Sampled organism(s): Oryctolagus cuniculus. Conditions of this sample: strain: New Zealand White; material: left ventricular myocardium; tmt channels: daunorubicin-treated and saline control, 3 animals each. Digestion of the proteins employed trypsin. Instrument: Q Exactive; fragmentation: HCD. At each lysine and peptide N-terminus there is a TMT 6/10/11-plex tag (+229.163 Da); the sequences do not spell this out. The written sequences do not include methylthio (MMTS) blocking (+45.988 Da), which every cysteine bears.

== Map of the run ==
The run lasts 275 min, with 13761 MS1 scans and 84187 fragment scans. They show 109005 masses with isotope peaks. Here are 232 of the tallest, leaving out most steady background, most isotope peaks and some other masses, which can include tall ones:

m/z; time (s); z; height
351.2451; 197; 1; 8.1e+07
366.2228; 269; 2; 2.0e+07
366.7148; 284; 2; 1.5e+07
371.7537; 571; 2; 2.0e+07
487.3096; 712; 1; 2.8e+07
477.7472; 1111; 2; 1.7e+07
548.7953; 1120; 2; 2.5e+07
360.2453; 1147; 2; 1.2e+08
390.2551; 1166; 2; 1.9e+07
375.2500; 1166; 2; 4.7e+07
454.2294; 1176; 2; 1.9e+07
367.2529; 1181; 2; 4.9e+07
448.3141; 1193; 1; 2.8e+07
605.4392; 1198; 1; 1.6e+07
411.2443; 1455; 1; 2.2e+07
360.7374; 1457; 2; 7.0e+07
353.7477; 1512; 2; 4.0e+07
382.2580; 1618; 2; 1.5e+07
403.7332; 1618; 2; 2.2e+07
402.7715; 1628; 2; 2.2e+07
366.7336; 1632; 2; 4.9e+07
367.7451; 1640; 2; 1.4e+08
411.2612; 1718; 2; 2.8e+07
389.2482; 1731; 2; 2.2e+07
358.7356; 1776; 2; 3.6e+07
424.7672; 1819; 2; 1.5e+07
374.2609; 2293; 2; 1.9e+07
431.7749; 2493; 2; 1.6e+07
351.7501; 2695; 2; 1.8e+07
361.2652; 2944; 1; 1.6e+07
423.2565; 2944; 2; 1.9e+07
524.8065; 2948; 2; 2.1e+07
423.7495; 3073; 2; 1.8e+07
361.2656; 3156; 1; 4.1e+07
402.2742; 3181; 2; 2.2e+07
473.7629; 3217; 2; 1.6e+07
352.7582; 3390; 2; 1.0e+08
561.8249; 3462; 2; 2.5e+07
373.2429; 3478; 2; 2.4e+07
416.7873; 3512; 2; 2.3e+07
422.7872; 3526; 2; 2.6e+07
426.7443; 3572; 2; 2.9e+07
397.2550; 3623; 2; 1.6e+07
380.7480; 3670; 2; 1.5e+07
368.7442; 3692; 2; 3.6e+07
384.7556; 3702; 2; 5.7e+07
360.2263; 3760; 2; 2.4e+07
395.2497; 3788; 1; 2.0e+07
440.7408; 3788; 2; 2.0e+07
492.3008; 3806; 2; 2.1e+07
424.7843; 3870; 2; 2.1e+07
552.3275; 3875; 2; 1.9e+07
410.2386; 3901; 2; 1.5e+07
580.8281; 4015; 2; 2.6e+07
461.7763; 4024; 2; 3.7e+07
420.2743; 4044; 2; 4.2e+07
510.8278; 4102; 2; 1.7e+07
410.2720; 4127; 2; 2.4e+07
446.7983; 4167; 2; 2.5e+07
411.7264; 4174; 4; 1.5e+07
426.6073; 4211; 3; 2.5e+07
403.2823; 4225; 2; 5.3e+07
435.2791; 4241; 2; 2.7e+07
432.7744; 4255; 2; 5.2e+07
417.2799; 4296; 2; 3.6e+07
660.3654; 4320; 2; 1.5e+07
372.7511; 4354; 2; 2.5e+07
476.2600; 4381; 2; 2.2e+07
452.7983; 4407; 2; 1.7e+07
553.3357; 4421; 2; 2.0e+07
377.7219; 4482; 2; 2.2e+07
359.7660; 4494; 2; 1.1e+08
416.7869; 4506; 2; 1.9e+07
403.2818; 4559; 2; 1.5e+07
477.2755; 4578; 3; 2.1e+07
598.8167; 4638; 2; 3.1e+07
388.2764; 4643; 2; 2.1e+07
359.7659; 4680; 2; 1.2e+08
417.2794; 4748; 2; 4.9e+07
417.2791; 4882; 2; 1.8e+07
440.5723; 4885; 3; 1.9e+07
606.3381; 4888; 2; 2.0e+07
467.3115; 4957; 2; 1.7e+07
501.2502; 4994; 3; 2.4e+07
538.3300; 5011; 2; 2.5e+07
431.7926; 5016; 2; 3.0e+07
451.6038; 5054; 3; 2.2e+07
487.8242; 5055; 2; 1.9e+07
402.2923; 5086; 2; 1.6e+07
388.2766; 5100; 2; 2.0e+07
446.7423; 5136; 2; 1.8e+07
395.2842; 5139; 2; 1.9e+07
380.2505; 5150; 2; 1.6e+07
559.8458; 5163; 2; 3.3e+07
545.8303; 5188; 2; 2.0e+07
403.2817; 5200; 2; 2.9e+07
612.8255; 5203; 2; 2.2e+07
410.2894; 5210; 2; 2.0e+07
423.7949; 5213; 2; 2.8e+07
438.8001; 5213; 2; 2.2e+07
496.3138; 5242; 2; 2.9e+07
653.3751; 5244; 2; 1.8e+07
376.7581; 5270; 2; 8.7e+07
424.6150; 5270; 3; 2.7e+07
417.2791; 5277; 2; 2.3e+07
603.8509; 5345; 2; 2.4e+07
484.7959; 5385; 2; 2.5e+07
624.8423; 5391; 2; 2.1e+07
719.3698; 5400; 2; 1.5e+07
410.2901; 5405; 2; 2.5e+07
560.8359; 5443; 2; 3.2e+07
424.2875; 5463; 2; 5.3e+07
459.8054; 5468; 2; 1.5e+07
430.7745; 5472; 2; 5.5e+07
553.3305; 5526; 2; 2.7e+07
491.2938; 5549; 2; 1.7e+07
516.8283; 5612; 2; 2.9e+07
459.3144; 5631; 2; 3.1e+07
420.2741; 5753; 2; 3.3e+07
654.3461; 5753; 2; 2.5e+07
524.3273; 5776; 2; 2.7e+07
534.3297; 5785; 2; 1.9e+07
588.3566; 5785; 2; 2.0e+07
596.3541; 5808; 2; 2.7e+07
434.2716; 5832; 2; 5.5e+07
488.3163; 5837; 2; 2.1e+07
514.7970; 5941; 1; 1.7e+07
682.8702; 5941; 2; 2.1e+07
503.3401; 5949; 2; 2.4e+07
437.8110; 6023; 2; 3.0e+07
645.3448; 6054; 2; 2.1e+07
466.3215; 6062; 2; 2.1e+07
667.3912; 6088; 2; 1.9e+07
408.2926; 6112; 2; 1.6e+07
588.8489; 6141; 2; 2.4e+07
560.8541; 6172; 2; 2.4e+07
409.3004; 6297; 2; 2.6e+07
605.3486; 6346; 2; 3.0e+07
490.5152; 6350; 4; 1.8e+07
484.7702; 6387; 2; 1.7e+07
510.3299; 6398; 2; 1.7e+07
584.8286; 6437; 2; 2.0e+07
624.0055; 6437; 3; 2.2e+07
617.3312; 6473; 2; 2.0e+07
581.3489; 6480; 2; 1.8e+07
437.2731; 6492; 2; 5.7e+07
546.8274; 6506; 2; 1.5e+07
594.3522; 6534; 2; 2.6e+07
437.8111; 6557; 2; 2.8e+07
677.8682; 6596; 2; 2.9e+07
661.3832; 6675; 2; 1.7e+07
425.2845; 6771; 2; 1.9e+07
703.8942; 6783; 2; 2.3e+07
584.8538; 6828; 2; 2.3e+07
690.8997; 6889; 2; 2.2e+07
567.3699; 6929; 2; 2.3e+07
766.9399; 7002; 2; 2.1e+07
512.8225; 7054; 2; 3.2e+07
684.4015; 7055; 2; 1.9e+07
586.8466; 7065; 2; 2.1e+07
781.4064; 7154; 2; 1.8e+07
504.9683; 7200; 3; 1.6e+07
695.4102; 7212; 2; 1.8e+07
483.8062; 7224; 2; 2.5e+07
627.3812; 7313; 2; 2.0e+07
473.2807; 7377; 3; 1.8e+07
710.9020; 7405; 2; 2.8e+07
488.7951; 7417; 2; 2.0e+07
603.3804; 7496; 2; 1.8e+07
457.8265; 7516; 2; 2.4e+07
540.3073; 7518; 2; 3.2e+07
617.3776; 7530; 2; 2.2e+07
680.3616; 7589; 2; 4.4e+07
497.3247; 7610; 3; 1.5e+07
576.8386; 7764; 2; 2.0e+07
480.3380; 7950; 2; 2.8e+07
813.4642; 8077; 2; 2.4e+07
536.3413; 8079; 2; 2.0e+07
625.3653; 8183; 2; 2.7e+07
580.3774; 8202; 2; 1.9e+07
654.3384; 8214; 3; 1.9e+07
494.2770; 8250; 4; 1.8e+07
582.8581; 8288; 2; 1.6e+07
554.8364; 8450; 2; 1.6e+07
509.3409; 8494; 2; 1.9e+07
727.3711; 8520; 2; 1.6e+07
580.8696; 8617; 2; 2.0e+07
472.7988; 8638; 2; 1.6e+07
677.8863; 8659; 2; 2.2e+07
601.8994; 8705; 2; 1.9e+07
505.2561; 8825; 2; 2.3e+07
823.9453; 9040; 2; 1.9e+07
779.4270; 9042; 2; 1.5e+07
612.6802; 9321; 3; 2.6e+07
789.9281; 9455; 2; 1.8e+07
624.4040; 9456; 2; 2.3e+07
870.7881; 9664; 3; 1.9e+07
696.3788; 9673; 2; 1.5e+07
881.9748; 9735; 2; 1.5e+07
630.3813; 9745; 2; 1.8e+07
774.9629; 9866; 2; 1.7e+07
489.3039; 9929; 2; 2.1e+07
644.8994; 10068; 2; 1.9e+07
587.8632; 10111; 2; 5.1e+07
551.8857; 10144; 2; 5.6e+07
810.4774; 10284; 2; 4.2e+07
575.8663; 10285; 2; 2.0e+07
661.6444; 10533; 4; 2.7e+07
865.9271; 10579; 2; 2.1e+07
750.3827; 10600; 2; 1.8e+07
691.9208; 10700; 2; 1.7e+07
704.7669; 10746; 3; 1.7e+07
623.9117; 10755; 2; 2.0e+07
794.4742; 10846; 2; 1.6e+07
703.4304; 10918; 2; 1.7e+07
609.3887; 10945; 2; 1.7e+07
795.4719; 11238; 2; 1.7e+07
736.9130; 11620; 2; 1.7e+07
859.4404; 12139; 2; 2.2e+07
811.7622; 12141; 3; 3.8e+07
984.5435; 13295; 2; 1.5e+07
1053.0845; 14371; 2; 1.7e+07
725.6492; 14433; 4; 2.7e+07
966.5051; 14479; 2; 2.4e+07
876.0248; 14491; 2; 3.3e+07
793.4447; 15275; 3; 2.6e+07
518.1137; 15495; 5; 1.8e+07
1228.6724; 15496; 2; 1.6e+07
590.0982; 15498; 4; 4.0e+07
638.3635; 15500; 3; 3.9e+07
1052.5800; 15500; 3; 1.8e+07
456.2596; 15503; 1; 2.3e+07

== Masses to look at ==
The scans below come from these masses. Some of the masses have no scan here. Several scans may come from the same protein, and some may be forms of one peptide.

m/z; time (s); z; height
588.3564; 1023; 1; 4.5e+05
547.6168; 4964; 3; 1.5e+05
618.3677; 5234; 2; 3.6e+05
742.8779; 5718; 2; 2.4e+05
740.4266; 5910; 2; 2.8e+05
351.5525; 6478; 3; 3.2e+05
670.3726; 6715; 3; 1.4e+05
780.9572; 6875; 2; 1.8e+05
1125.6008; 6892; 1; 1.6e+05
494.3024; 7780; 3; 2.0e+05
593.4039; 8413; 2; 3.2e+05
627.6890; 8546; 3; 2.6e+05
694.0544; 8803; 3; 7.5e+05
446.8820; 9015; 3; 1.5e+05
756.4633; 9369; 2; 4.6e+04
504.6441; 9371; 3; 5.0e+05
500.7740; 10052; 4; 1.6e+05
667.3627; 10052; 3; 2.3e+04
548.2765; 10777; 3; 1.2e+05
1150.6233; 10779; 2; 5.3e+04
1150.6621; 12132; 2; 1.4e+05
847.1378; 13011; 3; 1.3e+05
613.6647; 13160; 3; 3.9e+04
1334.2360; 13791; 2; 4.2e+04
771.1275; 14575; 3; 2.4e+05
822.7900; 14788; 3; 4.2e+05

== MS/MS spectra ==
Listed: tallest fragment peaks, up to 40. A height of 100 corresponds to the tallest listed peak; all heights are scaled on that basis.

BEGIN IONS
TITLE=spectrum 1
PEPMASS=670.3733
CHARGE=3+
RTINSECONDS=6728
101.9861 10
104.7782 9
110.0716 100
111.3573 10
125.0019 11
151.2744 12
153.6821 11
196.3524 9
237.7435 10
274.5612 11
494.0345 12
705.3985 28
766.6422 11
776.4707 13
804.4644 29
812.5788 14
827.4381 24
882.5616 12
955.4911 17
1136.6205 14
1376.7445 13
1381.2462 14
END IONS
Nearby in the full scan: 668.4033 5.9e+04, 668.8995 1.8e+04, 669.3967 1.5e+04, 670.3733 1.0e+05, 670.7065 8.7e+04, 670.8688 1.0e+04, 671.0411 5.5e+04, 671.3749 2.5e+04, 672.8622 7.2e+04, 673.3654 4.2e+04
Interpretation: TTTTAVHIQPAQEQVR
Match confidence: 0.90
Protein: Titin (titin, O97791)
Assignments: 110.0716 immonium H, 705.3985 b5, 776.4707 a6, 804.4644 b6, 827.4381 y7, 955.4911 y8

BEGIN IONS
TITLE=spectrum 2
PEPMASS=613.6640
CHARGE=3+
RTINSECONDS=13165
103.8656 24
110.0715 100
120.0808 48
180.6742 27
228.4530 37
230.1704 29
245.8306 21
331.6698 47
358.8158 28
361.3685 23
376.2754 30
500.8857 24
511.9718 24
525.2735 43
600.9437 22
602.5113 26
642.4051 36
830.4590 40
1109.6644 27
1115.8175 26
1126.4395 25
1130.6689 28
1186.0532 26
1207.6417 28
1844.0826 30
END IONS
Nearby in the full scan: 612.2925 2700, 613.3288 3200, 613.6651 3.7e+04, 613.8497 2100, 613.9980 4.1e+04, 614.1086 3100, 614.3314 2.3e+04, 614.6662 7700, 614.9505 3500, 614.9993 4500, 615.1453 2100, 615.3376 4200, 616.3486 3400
Interpretation: ILEGMGVTFHCK
Match confidence: 0.90
Protein: Titin (titin, O97791)
Assignments: 110.0715 immonium H, 120.0808 immonium F, 230.1704 tag ion, 331.6698 y3^2, 376.2754 y1, 525.2735 y2, 642.4051 b4, 830.4590 b6

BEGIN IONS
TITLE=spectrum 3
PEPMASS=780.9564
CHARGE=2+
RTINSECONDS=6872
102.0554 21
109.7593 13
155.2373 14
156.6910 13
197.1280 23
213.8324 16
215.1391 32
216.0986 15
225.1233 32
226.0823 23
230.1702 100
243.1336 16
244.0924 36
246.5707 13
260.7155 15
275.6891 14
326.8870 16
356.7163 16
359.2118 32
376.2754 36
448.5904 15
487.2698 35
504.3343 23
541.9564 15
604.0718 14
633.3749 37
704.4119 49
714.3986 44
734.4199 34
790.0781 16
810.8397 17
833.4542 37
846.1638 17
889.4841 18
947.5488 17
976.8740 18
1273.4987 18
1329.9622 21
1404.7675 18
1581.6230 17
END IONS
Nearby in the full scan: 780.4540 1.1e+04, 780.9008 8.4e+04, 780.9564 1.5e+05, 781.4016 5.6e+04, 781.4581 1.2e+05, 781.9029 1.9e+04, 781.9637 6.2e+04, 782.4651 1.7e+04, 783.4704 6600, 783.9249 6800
Interpretation: EQVQITQEK
Match confidence: 0.98
Protein: Titin (titin, O97791)
Assignments: 102.0554 immonium E, 230.1702 tag ion, 359.2118 b1, 376.2754 y1, 487.2698 b2, 633.3749 y3, 714.3986 b4, 734.4199 y4

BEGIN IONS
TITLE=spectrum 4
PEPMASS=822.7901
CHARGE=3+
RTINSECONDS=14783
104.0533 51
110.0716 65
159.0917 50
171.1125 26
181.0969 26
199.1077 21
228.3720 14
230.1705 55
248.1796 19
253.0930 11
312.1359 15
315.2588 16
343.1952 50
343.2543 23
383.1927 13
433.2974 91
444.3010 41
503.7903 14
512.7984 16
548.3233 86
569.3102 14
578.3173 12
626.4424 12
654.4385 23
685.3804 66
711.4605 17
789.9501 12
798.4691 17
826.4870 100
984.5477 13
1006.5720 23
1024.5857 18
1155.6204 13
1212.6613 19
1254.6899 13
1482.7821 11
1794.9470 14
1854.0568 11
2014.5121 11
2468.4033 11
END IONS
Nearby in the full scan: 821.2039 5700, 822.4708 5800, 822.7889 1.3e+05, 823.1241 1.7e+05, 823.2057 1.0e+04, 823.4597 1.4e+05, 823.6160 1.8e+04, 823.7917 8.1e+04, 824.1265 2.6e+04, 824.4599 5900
Interpretation: LTPIGDPTMVVEWLHDGK
Match confidence: 0.99
Protein: Titin (titin, O97791)
Assignments: 104.0533 immonium M, 110.0716 immonium H, 159.0917 immonium W, 171.1125 int IG, 181.0969 int TP-18, 199.1077 int TP, 230.1705 tag ion, 253.0930 int HD, 315.2588 a1, 343.1952 y4^2, 343.2543 b1, 383.1927 int PIGD, 433.2974 y2, 444.3010 b2, 548.3233 y3, 626.4424 a4, 654.4385 b4, 685.3804 y4, 711.4605 b5, 798.4691 y5, 826.4870 b6, 984.5477 y6, 1006.5720 b8-18, 1024.5857 b8, 1155.6204 b9, 1212.6613 y8, 1254.6899 b10

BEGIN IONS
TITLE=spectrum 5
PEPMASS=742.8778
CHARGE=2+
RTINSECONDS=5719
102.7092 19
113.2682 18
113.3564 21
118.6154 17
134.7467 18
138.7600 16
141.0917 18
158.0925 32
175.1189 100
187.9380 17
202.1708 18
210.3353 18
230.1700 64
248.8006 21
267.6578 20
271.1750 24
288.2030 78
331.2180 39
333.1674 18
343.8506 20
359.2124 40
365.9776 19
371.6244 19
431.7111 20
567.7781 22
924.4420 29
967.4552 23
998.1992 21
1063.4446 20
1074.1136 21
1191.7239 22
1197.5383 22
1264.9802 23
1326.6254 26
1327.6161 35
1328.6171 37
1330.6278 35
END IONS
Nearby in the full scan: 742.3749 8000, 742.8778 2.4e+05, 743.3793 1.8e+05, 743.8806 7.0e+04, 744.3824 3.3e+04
Interpretation: ETTMTSSTEIR
Match confidence: 0.99
Protein: Titin (titin, O97791)
Assignments: 158.0925 y1-17, 175.1189 y1, 230.1700 tag ion, 271.1750 y2-17, 288.2030 y2, 331.2180 a1, 359.2124 b1, 924.4420 y8, 967.4552 b7, 1197.5383 b9

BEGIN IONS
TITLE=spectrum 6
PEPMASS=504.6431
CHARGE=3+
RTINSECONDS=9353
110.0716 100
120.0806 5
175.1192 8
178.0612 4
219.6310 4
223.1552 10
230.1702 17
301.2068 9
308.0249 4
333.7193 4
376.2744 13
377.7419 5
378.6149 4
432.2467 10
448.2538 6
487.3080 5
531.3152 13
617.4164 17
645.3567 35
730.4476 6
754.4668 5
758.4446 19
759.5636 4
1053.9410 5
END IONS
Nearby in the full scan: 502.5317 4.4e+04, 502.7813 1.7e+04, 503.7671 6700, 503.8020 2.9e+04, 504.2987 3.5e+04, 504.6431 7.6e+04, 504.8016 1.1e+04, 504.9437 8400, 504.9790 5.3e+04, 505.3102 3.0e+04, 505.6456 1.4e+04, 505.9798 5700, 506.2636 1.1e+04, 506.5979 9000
Interpretation: AMVNLHIQK
Match confidence: 0.99
Protein: CDGSH iron sulfur domain 1 (CISD1, G1SIP6)
Assignments: 110.0716 immonium H, 230.1702 tag ion, 301.2068 b1, 376.2744 y1, 377.7419 y4^2, 432.2467 b2, 448.2538 b6^2, 487.3080 y2-17, 531.3152 b3, 617.4164 y3, 645.3567 b4, 730.4476 a5, 758.4446 b5

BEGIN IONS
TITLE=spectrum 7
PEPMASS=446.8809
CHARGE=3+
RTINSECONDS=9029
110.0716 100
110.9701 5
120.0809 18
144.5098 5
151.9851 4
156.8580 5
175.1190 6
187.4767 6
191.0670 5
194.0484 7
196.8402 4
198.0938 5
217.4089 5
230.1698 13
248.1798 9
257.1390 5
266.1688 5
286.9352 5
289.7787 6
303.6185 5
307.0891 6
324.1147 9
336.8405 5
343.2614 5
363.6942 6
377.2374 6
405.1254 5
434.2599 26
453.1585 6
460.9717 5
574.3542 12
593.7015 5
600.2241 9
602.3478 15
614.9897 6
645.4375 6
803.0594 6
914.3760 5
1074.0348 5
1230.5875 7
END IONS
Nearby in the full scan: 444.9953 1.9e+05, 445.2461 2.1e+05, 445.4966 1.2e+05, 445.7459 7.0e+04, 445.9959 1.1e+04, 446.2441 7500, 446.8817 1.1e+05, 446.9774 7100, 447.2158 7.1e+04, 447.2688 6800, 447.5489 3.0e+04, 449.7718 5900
Interpretation: FGPAHFECR
Match confidence: 0.99
Protein: Titin (titin, O97791)
Assignments: 110.0716 immonium H, 120.0809 immonium F, 175.1190 y1, 230.1698 tag ion, 307.0891 y2-17, 324.1147 y2, 377.2374 b1, 434.2599 b2, 453.1585 y3, 574.3542 a4, 600.2241 y4, 602.3478 b4

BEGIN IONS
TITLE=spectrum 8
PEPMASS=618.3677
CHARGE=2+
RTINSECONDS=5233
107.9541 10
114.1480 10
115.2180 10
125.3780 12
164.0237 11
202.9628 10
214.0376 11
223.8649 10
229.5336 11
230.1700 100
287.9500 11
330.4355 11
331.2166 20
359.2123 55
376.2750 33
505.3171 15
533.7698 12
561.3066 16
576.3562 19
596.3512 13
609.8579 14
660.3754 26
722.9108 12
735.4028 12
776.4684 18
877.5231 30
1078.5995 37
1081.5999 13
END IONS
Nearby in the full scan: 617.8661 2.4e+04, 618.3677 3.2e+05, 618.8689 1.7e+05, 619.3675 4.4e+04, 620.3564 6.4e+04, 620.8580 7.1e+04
Interpretation: ETTVAEK
Match confidence: 0.99
Protein: Titin (titin, O97791)
Assignments: 230.1700 tag ion, 331.2166 a1, 359.2123 b1, 376.2750 y1, 505.3171 y2, 561.3066 b3, 576.3562 y3, 609.8579 precursor-17^2, 660.3754 b4, 776.4684 y5, 877.5231 y6

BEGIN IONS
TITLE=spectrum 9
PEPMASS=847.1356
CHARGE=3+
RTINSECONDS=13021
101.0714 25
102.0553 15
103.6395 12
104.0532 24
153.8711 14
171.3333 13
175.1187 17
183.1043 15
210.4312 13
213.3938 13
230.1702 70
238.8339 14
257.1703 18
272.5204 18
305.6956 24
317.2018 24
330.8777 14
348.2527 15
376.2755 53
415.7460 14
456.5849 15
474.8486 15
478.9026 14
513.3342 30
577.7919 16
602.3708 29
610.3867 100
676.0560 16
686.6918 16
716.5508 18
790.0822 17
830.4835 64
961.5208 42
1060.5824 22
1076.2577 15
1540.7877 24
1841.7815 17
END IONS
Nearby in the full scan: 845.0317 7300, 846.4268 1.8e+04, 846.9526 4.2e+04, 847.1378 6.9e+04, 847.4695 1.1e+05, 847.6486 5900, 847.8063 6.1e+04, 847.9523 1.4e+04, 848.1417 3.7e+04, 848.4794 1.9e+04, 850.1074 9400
Interpretation: SIATVEMVVDGATGQQLPHK
Match confidence: 0.90
Protein: Titin (titin, O97791)
Assignments: 101.0714 immonium Q, 102.0553 immonium E, 104.0532 immonium M, 230.1702 tag ion, 257.1703 y2^2, 305.6956 y3^2, 317.2018 b1, 376.2755 y1, 513.3342 y2, 602.3708 b4, 610.3867 y3, 830.4835 b6, 961.5208 b7, 1060.5824 b8

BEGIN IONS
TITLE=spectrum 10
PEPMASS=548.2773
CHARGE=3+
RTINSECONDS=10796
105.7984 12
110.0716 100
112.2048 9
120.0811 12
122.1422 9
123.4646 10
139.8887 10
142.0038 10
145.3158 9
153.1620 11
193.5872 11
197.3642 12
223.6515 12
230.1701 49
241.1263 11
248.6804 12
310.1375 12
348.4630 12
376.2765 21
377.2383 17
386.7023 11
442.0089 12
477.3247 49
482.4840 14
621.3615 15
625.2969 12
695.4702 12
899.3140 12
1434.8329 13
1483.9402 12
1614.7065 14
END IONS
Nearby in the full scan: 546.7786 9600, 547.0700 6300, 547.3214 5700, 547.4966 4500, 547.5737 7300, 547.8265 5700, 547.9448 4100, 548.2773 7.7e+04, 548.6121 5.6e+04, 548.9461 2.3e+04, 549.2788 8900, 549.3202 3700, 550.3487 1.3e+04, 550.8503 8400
Interpretation: FPFCDGSHTK
Match confidence: 0.90
Protein: CDGSH iron sulfur domain 1 (CISD1, G1SIP6)
Assignments: 110.0716 immonium H, 120.0811 immonium F, 230.1701 tag ion, 376.2765 y1, 377.2383 b1, 477.3247 y2, 621.3615 b3

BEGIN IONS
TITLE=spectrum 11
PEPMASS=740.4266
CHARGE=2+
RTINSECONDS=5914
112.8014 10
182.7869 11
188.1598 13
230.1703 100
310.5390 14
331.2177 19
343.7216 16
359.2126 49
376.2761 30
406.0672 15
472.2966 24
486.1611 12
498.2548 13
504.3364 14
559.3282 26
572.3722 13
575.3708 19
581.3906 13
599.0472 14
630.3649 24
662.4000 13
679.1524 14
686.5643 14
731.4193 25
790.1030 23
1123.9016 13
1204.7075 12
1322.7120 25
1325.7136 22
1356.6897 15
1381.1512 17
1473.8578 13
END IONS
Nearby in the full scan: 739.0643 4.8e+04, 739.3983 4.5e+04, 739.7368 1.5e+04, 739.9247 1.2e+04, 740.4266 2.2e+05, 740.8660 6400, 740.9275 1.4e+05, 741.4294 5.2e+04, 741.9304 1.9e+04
Interpretation: ELSATSSAQK
Match confidence: 0.99
Protein: Titin (titin, O97791)
Assignments: 230.1703 tag ion, 331.2177 a1, 359.2126 b1, 376.2761 y1, 472.2966 b2, 504.3364 y2, 559.3282 b3, 575.3708 y3, 630.3649 b4, 662.4000 y4, 731.4193 b5

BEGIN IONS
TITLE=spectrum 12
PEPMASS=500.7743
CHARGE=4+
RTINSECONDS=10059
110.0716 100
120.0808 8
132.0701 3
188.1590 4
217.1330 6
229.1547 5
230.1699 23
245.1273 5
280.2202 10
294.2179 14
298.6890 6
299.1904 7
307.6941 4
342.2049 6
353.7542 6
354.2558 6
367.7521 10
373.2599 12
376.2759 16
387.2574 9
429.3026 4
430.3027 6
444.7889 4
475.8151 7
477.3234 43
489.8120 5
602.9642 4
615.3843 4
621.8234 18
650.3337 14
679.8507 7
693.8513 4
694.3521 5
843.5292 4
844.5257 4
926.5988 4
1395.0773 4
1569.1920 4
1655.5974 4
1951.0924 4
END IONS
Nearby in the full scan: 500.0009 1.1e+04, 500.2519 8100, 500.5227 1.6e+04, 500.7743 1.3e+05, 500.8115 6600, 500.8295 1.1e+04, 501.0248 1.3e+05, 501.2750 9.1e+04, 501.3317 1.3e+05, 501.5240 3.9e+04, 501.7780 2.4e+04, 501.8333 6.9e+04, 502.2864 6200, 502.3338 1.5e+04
Interpretation: KFPFCDGSHTK
Match confidence: 0.99
Protein: CDGSH iron sulfur domain 1 (CISD1, G1SIP6)
Assignments: 110.0716 immonium H, 120.0808 immonium F, 217.1330 int FP-28, 230.1699 tag ion, 245.1273 int FP, 294.2179 b1^2, 298.6890 y3-18^2, 307.6941 y3^2, 342.2049 y4-18^2, 367.7521 b2^2, 376.2759 y1, 477.3234 y2, 489.8120 b4^2, 621.8234 b6^2, 650.3337 b7^2, 693.8513 b8^2, 694.3521 b8^2 13C

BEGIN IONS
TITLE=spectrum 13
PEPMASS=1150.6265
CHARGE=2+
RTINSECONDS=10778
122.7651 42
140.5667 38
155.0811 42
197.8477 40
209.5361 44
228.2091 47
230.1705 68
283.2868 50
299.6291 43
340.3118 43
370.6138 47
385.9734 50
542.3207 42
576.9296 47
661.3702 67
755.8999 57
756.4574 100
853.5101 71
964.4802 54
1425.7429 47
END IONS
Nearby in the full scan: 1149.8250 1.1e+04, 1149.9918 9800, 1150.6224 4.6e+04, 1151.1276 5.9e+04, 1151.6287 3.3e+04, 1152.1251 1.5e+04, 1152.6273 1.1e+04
Interpretation: TQTTTMATGPEVPPPWK
Match confidence: 0.90
Protein: Titin (titin, O97791)
Assignments: 230.1705 tag ion, 542.3207 b3-18, 661.3702 b4, 756.4574 y4, 853.5101 y5, 964.4802 b7

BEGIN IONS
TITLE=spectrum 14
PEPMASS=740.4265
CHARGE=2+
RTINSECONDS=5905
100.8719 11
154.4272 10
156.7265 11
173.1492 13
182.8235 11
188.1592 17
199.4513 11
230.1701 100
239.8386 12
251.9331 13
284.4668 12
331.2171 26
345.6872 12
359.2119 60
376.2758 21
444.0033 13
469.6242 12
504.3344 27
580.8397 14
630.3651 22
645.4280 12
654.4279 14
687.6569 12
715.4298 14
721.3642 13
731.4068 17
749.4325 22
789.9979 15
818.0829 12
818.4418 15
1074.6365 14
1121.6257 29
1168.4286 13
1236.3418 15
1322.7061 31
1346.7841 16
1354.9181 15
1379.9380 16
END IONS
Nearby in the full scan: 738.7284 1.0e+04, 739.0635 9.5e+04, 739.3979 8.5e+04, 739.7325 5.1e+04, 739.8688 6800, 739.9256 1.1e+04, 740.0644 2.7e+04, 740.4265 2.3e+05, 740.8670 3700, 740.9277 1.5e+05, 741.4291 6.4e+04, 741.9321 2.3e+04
Same precursor as scan 11 and at about the same time. Recurring here: that scan's b1, b4, b5, y1 and y2.
Interpretation: ELSATSSAQK
Match confidence: 0.99
Protein: Titin (titin, O97791)
Assignments: 230.1701 tag ion, 331.2171 a1, 359.2119 b1, 376.2758 y1, 504.3344 y2, 630.3651 b4, 731.4068 b5, 749.4325 y5, 818.4418 b6, 1121.6257 y9

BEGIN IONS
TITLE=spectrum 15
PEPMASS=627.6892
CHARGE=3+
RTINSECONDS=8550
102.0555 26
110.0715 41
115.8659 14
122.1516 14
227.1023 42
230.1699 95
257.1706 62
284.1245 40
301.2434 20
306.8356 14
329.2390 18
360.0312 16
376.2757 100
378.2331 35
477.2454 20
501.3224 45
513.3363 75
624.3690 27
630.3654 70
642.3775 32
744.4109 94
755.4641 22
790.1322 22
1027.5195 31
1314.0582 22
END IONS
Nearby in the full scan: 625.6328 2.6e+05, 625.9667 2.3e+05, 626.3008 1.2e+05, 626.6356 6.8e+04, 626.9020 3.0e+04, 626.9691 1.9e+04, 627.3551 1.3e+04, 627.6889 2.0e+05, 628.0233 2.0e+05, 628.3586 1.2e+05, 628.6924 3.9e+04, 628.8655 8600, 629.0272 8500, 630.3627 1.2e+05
Interpretation: VTAENPEGVIEHK
Match confidence: 0.99
Protein: Titin (titin, O97791)
Assignments: 102.0555 immonium E, 110.0715 immonium H, 227.1023 int PE, 230.1699 tag ion, 257.1706 y2^2, 284.1245 int PEG, 301.2434 a1, 329.2390 b1, 376.2757 y1, 378.2331 y4^2, 501.3224 b3, 513.3363 y2, 624.3690 y3-18, 630.3654 b4, 642.3775 y3, 744.4109 b5, 755.4641 y4, 1027.5195 b8

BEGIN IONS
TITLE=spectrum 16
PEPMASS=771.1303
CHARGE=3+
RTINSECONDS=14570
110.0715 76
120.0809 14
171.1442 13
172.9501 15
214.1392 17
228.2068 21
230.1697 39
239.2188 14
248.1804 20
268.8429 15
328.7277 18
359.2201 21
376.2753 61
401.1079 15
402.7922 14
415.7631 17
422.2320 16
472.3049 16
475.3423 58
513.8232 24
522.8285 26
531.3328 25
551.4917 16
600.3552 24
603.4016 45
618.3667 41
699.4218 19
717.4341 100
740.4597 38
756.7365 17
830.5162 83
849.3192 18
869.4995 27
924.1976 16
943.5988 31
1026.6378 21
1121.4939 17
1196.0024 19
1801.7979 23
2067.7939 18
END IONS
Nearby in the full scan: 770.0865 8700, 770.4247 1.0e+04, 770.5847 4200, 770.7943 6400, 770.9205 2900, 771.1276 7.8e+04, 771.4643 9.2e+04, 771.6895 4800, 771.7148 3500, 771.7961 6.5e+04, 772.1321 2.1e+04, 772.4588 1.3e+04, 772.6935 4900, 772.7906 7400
Interpretation: STISVILTVEAVEHQVK
Match confidence: 0.99
Protein: Titin (titin, O97791)
Assignments: 110.0715 immonium H, 230.1697 tag ion, 376.2753 y1, 475.3423 y2, 531.3328 b3, 600.3552 b4-18, 603.4016 y3, 618.3667 b4, 699.4218 b5-18, 717.4341 b5, 740.4597 y4, 830.5162 b6, 869.4995 y5, 943.5988 b7, 1026.6378 b8-18

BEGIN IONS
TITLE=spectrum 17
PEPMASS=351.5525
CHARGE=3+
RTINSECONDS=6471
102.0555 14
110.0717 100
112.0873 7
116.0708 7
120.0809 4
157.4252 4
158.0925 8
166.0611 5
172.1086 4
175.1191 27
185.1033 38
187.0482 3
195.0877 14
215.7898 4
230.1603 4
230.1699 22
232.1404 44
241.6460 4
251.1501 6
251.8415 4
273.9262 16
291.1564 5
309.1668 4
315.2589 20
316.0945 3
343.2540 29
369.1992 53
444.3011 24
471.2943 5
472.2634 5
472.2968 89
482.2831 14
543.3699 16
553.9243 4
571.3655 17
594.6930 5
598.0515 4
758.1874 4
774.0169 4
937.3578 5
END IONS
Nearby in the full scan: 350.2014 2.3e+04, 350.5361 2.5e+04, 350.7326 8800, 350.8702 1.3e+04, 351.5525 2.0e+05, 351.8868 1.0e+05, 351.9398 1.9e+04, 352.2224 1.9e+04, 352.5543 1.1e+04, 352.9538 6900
Interpretation: LEVLHGR
Match confidence: 0.99
Protein: Titin (titin, O97791)
Assignments: 102.0555 immonium E, 110.0717 immonium H, 112.0873 immonium R-17, 158.0925 y1-17, 175.1191 y1, 185.1033 y3^2, 195.0877 int HG, 230.1699 tag ion, 232.1404 y2, 241.6460 y4^2, 251.1501 int LH, 315.2589 a1, 343.2540 b1, 369.1992 y3, 444.3011 a2, 472.2968 b2, 482.2831 y4, 543.3699 a3, 571.3655 b3

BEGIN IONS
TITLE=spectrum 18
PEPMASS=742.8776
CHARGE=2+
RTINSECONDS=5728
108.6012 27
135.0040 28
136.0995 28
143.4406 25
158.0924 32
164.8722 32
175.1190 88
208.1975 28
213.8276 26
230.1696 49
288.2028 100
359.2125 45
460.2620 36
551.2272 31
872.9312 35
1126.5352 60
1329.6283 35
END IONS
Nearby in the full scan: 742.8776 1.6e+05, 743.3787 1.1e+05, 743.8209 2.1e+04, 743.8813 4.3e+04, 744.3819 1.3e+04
The same precursor as scan 5 and at about the same time. Recurring here: scan 5's b1, y1 and y2.
Interpretation: ETTMTSSTEIR
Match confidence: 0.90
Protein: Titin (titin, O97791)
Assignments: 158.0924 y1-17, 175.1190 y1, 230.1696 tag ion, 288.2028 y2, 359.2125 b1, 460.2620 b2, 1126.5352 y10

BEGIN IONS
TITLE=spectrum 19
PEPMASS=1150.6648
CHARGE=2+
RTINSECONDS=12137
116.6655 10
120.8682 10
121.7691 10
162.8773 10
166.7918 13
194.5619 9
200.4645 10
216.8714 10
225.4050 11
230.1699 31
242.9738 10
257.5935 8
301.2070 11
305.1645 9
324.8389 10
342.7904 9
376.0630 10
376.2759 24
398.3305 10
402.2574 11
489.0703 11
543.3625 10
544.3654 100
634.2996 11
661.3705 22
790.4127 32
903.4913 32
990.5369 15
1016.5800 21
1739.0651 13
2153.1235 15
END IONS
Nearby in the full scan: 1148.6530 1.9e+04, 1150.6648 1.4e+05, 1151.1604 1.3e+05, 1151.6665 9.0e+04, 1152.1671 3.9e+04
Interpretation: ATSTAELLVQGEEVVPAK
Match confidence: 0.90
Protein: Titin (titin, O97791)
Assignments: 230.1699 tag ion, 301.2070 b1, 376.2759 y1, 402.2574 b2, 544.3654 y3, 661.3705 b5, 790.4127 b6, 903.4913 b7, 1016.5800 b8

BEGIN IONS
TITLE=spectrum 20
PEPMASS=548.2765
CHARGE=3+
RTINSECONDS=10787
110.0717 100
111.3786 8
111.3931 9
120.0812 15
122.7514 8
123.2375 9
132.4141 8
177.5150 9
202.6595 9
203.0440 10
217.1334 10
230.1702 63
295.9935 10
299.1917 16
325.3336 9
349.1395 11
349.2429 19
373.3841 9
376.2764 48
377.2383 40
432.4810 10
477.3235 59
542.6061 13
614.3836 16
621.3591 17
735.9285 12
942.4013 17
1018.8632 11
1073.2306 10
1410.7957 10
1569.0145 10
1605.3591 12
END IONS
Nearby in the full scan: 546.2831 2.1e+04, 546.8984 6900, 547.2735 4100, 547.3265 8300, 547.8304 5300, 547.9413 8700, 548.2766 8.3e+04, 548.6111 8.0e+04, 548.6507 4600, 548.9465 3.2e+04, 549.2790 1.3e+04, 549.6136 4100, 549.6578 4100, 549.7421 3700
The same precursor as scan 10 and at about the same time. Shared peaks include that scan's b1, b3, y1 and y2.
Interpretation: FPFCDGSHTK
Match confidence: 0.99
Protein: CDGSH iron sulfur domain 1 (CISD1, G1SIP6)
Assignments: 110.0717 immonium H, 120.0812 immonium F, 230.1702 tag ion, 349.2429 a1, 376.2764 y1, 377.2383 b1, 477.3235 y2, 542.6061 precursor-17^3, 614.3836 y3, 621.3591 b3, 942.4013 b6

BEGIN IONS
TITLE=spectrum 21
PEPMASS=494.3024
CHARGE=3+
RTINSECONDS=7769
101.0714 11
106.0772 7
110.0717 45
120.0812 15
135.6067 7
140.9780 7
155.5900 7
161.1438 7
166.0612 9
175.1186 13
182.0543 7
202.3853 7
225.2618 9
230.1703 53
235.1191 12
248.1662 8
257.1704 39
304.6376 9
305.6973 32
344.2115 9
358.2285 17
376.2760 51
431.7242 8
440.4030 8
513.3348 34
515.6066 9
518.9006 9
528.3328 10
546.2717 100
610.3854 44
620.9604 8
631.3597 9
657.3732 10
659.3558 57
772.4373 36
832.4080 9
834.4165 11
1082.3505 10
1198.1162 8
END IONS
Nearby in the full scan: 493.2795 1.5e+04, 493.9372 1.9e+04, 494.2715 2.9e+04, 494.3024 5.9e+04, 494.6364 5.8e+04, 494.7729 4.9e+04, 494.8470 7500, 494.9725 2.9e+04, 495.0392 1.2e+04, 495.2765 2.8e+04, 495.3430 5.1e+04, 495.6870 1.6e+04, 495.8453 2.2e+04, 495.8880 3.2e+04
Interpretation: NSDIIVPHK
Match confidence: 0.99
Protein: Titin (titin, O97791)
Assignments: 110.0717 immonium H, 230.1703 tag ion, 235.1191 int PH, 257.1704 y2^2, 305.6973 y3^2, 344.2115 b1, 376.2760 y1, 513.3348 y2, 546.2717 b3, 610.3854 y3, 631.3597 a4, 659.3558 b4, 772.4373 b5

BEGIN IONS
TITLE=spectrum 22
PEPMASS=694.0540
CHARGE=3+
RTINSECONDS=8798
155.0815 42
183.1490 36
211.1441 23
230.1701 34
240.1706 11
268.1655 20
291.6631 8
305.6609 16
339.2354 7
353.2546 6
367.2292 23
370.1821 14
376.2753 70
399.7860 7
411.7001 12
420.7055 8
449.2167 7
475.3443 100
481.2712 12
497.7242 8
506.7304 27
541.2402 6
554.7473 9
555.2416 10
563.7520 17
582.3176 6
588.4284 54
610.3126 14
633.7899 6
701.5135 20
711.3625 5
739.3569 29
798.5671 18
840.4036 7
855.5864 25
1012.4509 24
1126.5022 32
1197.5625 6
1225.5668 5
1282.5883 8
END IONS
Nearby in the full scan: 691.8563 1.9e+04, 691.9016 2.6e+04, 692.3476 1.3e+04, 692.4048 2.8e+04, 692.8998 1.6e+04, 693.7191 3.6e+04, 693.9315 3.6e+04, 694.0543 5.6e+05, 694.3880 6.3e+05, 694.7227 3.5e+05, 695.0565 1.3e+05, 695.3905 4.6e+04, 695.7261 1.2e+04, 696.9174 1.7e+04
Interpretation: HNEETGDNVGPLIVK
Match confidence: 0.99
Protein: CDGSH iron sulfur domain 1 (CISD1, G1SIP6)
Assignments: 155.0815 int GP, 183.1490 int PL-28, 211.1441 int PL, 230.1701 tag ion, 268.1655 int GPL, 305.6609 b3^2, 339.2354 a1, 367.2292 b1, 370.1821 b4^2, 376.2753 y1, 399.7860 y5^2, 411.7001 b5-18^2, 420.7055 b5^2, 449.2167 b6^2, 475.3443 y2, 481.2712 b2, 497.7242 b7-18^2, 506.7304 b7^2, 554.7473 b8-18^2, 555.2416 b8-17^2, 563.7520 b8^2, 582.3176 a3, 588.4284 y3, 610.3126 b3, 701.5135 y4, 711.3625 a4, 739.3569 b4, 798.5671 y5, 840.4036 b5, 855.5864 y6, 1012.4509 b7, 1126.5022 b8, 1197.5625 a9, 1225.5668 b9, 1282.5883 b10

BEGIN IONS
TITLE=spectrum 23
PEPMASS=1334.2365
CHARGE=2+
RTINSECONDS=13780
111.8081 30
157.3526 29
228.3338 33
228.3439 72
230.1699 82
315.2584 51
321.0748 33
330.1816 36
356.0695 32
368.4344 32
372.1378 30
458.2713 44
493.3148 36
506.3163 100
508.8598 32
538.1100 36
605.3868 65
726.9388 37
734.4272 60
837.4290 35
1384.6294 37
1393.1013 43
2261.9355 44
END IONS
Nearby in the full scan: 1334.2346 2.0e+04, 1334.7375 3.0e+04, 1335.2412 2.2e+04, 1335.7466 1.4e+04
Interpretation: LYVEPAAPLGAPTYIPTPEPVSR
Match confidence: 0.60
Next best: anything else (0.40)
Protein: Titin (titin, O97791), if the peptide is right
Assignments: 230.1699 tag ion, 315.2584 a1, 458.2713 y4, 506.3163 b2, 605.3868 b3, 734.4272 b4

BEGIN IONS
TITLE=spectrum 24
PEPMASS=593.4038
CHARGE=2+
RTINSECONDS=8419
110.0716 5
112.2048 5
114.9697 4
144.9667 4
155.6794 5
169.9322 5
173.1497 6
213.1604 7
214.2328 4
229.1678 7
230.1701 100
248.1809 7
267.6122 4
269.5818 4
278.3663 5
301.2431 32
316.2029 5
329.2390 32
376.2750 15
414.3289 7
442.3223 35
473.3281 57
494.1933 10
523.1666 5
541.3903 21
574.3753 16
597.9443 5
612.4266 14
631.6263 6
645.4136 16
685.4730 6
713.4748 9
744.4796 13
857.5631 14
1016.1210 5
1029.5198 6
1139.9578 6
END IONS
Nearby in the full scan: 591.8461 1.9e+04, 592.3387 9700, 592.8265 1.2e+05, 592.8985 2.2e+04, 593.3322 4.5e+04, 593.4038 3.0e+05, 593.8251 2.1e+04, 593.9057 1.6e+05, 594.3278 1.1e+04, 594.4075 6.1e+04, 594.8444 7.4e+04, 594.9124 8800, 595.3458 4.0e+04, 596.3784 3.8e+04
Interpretation: VIVATPK
Match confidence: 0.99
Protein: Titin (titin, O97791)
Assignments: 213.1604 int IV, 230.1701 tag ion, 301.2431 a1, 329.2390 b1, 376.2750 y1, 414.3289 a2, 442.3223 b2, 473.3281 y2, 541.3903 b3, 574.3753 y3, 612.4266 b4, 645.4136 y4, 713.4748 b5, 744.4796 y5, 857.5631 y6

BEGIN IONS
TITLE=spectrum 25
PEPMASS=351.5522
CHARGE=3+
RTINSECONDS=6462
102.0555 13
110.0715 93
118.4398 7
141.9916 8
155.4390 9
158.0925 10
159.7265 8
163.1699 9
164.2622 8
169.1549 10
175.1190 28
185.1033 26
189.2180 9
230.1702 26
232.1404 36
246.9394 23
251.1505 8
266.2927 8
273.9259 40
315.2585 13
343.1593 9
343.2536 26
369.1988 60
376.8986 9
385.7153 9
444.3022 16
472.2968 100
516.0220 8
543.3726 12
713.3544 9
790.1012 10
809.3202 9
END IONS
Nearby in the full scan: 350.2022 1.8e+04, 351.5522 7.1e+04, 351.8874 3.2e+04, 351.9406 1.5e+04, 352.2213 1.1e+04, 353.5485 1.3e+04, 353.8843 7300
Same precursor as scan 17 and at about the same time. Shared peaks include that scan's b1, b2, y1, y2, y3 and y3^2.
Interpretation: LEVLHGR
Match confidence: 0.90
Protein: Titin (titin, O97791)
Assignments: 102.0555 immonium E, 110.0715 immonium H, 158.0925 y1-17, 175.1190 y1, 185.1033 y3^2, 230.1702 tag ion, 232.1404 y2, 251.1505 int LH, 315.2585 a1, 343.2536 b1, 369.1988 y3, 444.3022 a2, 472.2968 b2, 543.3726 a3

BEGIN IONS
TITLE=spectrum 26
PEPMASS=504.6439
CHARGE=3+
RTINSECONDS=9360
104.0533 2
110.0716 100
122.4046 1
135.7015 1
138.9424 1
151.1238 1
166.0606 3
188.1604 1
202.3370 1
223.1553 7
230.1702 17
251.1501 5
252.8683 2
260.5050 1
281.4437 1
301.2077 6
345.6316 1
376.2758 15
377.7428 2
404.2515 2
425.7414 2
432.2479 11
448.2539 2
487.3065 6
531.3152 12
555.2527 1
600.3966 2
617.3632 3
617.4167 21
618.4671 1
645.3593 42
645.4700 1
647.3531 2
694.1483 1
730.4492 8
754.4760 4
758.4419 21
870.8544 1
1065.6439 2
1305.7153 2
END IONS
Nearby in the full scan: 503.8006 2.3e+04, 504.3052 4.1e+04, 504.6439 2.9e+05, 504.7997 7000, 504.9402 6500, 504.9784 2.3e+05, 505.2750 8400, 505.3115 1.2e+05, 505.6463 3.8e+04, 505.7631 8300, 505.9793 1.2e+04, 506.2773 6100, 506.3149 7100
The same precursor as scan 6 and at about the same time. The peaks in common include that scan's b2, b3, b4, b5, b6^2, y1, y3 and y4^2.
Interpretation: AMVNLHIQK
Match confidence: 0.99
Protein: CDGSH iron sulfur domain 1 (CISD1, G1SIP6)
Assignments: 104.0533 immonium M, 110.0716 immonium H, 223.1553 int LH-28, 230.1702 tag ion, 251.1501 int LH, 301.2077 b1, 376.2758 y1, 377.7428 y4^2, 404.2515 a2, 432.2479 b2, 448.2539 b6^2, 487.3065 y2-17, 531.3152 b3, 600.3966 y3-17, 617.3632 a4, 617.4167 y3, 645.3593 b4, 730.4492 a5, 754.4760 y4, 758.4419 b5

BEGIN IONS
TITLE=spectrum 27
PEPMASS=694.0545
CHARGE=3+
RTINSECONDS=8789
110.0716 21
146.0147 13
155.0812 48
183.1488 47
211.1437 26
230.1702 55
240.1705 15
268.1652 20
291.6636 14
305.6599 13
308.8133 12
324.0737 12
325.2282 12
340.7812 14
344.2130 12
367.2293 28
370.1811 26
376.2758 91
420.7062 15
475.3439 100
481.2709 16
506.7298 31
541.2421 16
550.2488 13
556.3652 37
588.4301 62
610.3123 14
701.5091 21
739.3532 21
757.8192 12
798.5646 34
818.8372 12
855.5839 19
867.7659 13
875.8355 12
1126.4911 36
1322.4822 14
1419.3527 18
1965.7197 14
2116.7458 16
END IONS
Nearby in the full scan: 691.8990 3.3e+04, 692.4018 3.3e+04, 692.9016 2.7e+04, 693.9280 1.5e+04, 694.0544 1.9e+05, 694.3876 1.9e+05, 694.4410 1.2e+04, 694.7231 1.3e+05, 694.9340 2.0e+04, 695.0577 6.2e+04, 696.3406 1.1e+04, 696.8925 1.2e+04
The same precursor as scan 22 and at about the same time. Shared peaks include scan 22's b7^2, b8, y1, y2, y3, y4, y5 and y6.
Interpretation: HNEETGDNVGPLIVK
Match confidence: 0.99
Protein: CDGSH iron sulfur domain 1 (CISD1, G1SIP6)
Assignments: 110.0716 immonium H, 155.0812 int GP, 183.1488 int PL-28, 211.1437 int PL, 230.1702 tag ion, 268.1652 int GPL, 305.6599 b3^2, 367.2293 b1, 370.1811 b4^2, 376.2758 y1, 420.7062 b5^2, 475.3439 y2, 481.2709 b2, 506.7298 b7^2, 588.4301 y3, 610.3123 b3, 701.5091 y4, 739.3532 b4, 798.5646 y5, 855.5839 y6, 1126.4911 b8

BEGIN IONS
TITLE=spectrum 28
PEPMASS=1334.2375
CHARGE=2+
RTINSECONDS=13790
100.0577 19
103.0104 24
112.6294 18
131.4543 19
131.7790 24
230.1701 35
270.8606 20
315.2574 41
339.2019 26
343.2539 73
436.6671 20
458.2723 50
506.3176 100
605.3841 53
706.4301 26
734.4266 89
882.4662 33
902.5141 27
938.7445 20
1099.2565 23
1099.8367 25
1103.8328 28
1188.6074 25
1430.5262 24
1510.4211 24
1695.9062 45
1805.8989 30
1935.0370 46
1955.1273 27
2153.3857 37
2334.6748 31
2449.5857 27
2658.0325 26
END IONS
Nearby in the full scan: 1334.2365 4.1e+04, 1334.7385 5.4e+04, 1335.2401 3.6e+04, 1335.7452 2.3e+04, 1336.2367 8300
Interpretation: LYVEPAAPLGAPTYIPTPEPVSR
Match confidence: 0.90
Protein: Titin (titin, O97791)
Assignments: 230.1701 tag ion, 315.2574 a1, 339.2019 int APLG, 343.2539 b1, 458.2723 y4, 506.3176 b2, 605.3841 b3, 706.4301 a4, 734.4266 b4, 882.4662 y8, 902.5141 b6

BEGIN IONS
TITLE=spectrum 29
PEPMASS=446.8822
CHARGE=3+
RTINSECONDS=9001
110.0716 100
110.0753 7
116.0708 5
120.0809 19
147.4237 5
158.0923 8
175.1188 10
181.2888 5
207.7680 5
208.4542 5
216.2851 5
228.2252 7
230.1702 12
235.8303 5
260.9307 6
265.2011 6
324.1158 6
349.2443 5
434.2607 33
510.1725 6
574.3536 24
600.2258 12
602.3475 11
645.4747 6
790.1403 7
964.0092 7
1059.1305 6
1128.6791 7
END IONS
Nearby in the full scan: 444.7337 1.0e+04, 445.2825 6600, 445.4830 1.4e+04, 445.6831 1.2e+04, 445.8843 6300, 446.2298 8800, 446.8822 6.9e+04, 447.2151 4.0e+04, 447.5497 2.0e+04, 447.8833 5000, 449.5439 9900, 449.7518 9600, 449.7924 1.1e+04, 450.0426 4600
Same precursor as scan 7 and at about the same time. Recurring here: scan 7's b2, b4, y1, y2 and y4.
Interpretation: FGPAHFECR
Match confidence: 0.99
Protein: Titin (titin, O97791)
Assignments: 110.0716 immonium H, 120.0809 immonium F, 158.0923 y1-17, 175.1188 y1, 230.1702 tag ion, 324.1158 y2, 349.2443 a1, 434.2607 b2, 574.3536 a4, 600.2258 y4, 602.3475 b4

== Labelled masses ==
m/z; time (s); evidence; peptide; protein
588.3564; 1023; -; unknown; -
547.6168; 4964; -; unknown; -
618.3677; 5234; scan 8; ETTVAEK; titin
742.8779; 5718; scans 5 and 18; ETTMTSSTEIR; titin
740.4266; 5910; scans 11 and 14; ELSATSSAQK; titin
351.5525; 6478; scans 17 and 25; LEVLHGR; titin
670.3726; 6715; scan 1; TTTTAVHIQPAQEQVR; titin
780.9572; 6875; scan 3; EQVQITQEK; titin
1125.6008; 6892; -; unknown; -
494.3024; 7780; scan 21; NSDIIVPHK; titin
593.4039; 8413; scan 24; VIVATPK; titin
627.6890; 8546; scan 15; VTAENPEGVIEHK; titin
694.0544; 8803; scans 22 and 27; HNEETGDNVGPLIVK; CISD1
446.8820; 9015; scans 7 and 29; FGPAHFECR; titin
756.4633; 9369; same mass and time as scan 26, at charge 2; AMVNLHIQK; CISD1
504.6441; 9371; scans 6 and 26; AMVNLHIQK; CISD1
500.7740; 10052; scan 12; KFPFCDGSHTK; CISD1
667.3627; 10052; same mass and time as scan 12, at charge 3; KFPFCDGSHTK; CISD1
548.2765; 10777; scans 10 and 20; FPFCDGSHTK; CISD1
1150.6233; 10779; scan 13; TQTTTMATGPEVPPPWK; titin
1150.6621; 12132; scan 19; ATSTAELLVQGEEVVPAK; titin
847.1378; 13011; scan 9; SIATVEMVVDGATGQQLPHK; titin
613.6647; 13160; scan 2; ILEGMGVTFHCK; titin
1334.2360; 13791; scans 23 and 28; LYVEPAAPLGAPTYIPTPEPVSR; titin
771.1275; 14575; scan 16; STISVILTVEAVEHQVK; titin
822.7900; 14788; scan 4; LTPIGDPTMVVEWLHDGK; titin

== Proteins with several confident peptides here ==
- Scans 1, 2, 3, 4, 5, 7, 8, 9, 11, 13, 14, 15, 16, 17, 18, 19, 21, 24, 25, 28 and 29: 17 peptides of Titin (titin, O97791). These scans cover residues 185-202, 233-252, 330-346, 361-371, 455-470, 571-577, 596-604, 803-812, 874-880, 999-1005, 1259-1270, 1336-1358, 1486-1502, 1539-1547, 1664-1690 and 1859-1871 of its 2000 residues. Scan 23 may belong here too.
- Scans 6, 10, 12, 20, 22, 26 and 27: 4 peptides of CDGSH iron sulfur domain 1 (CISD1, G1SIP6). These scans cover residues 43-51 and 79-104 of its 108 residues.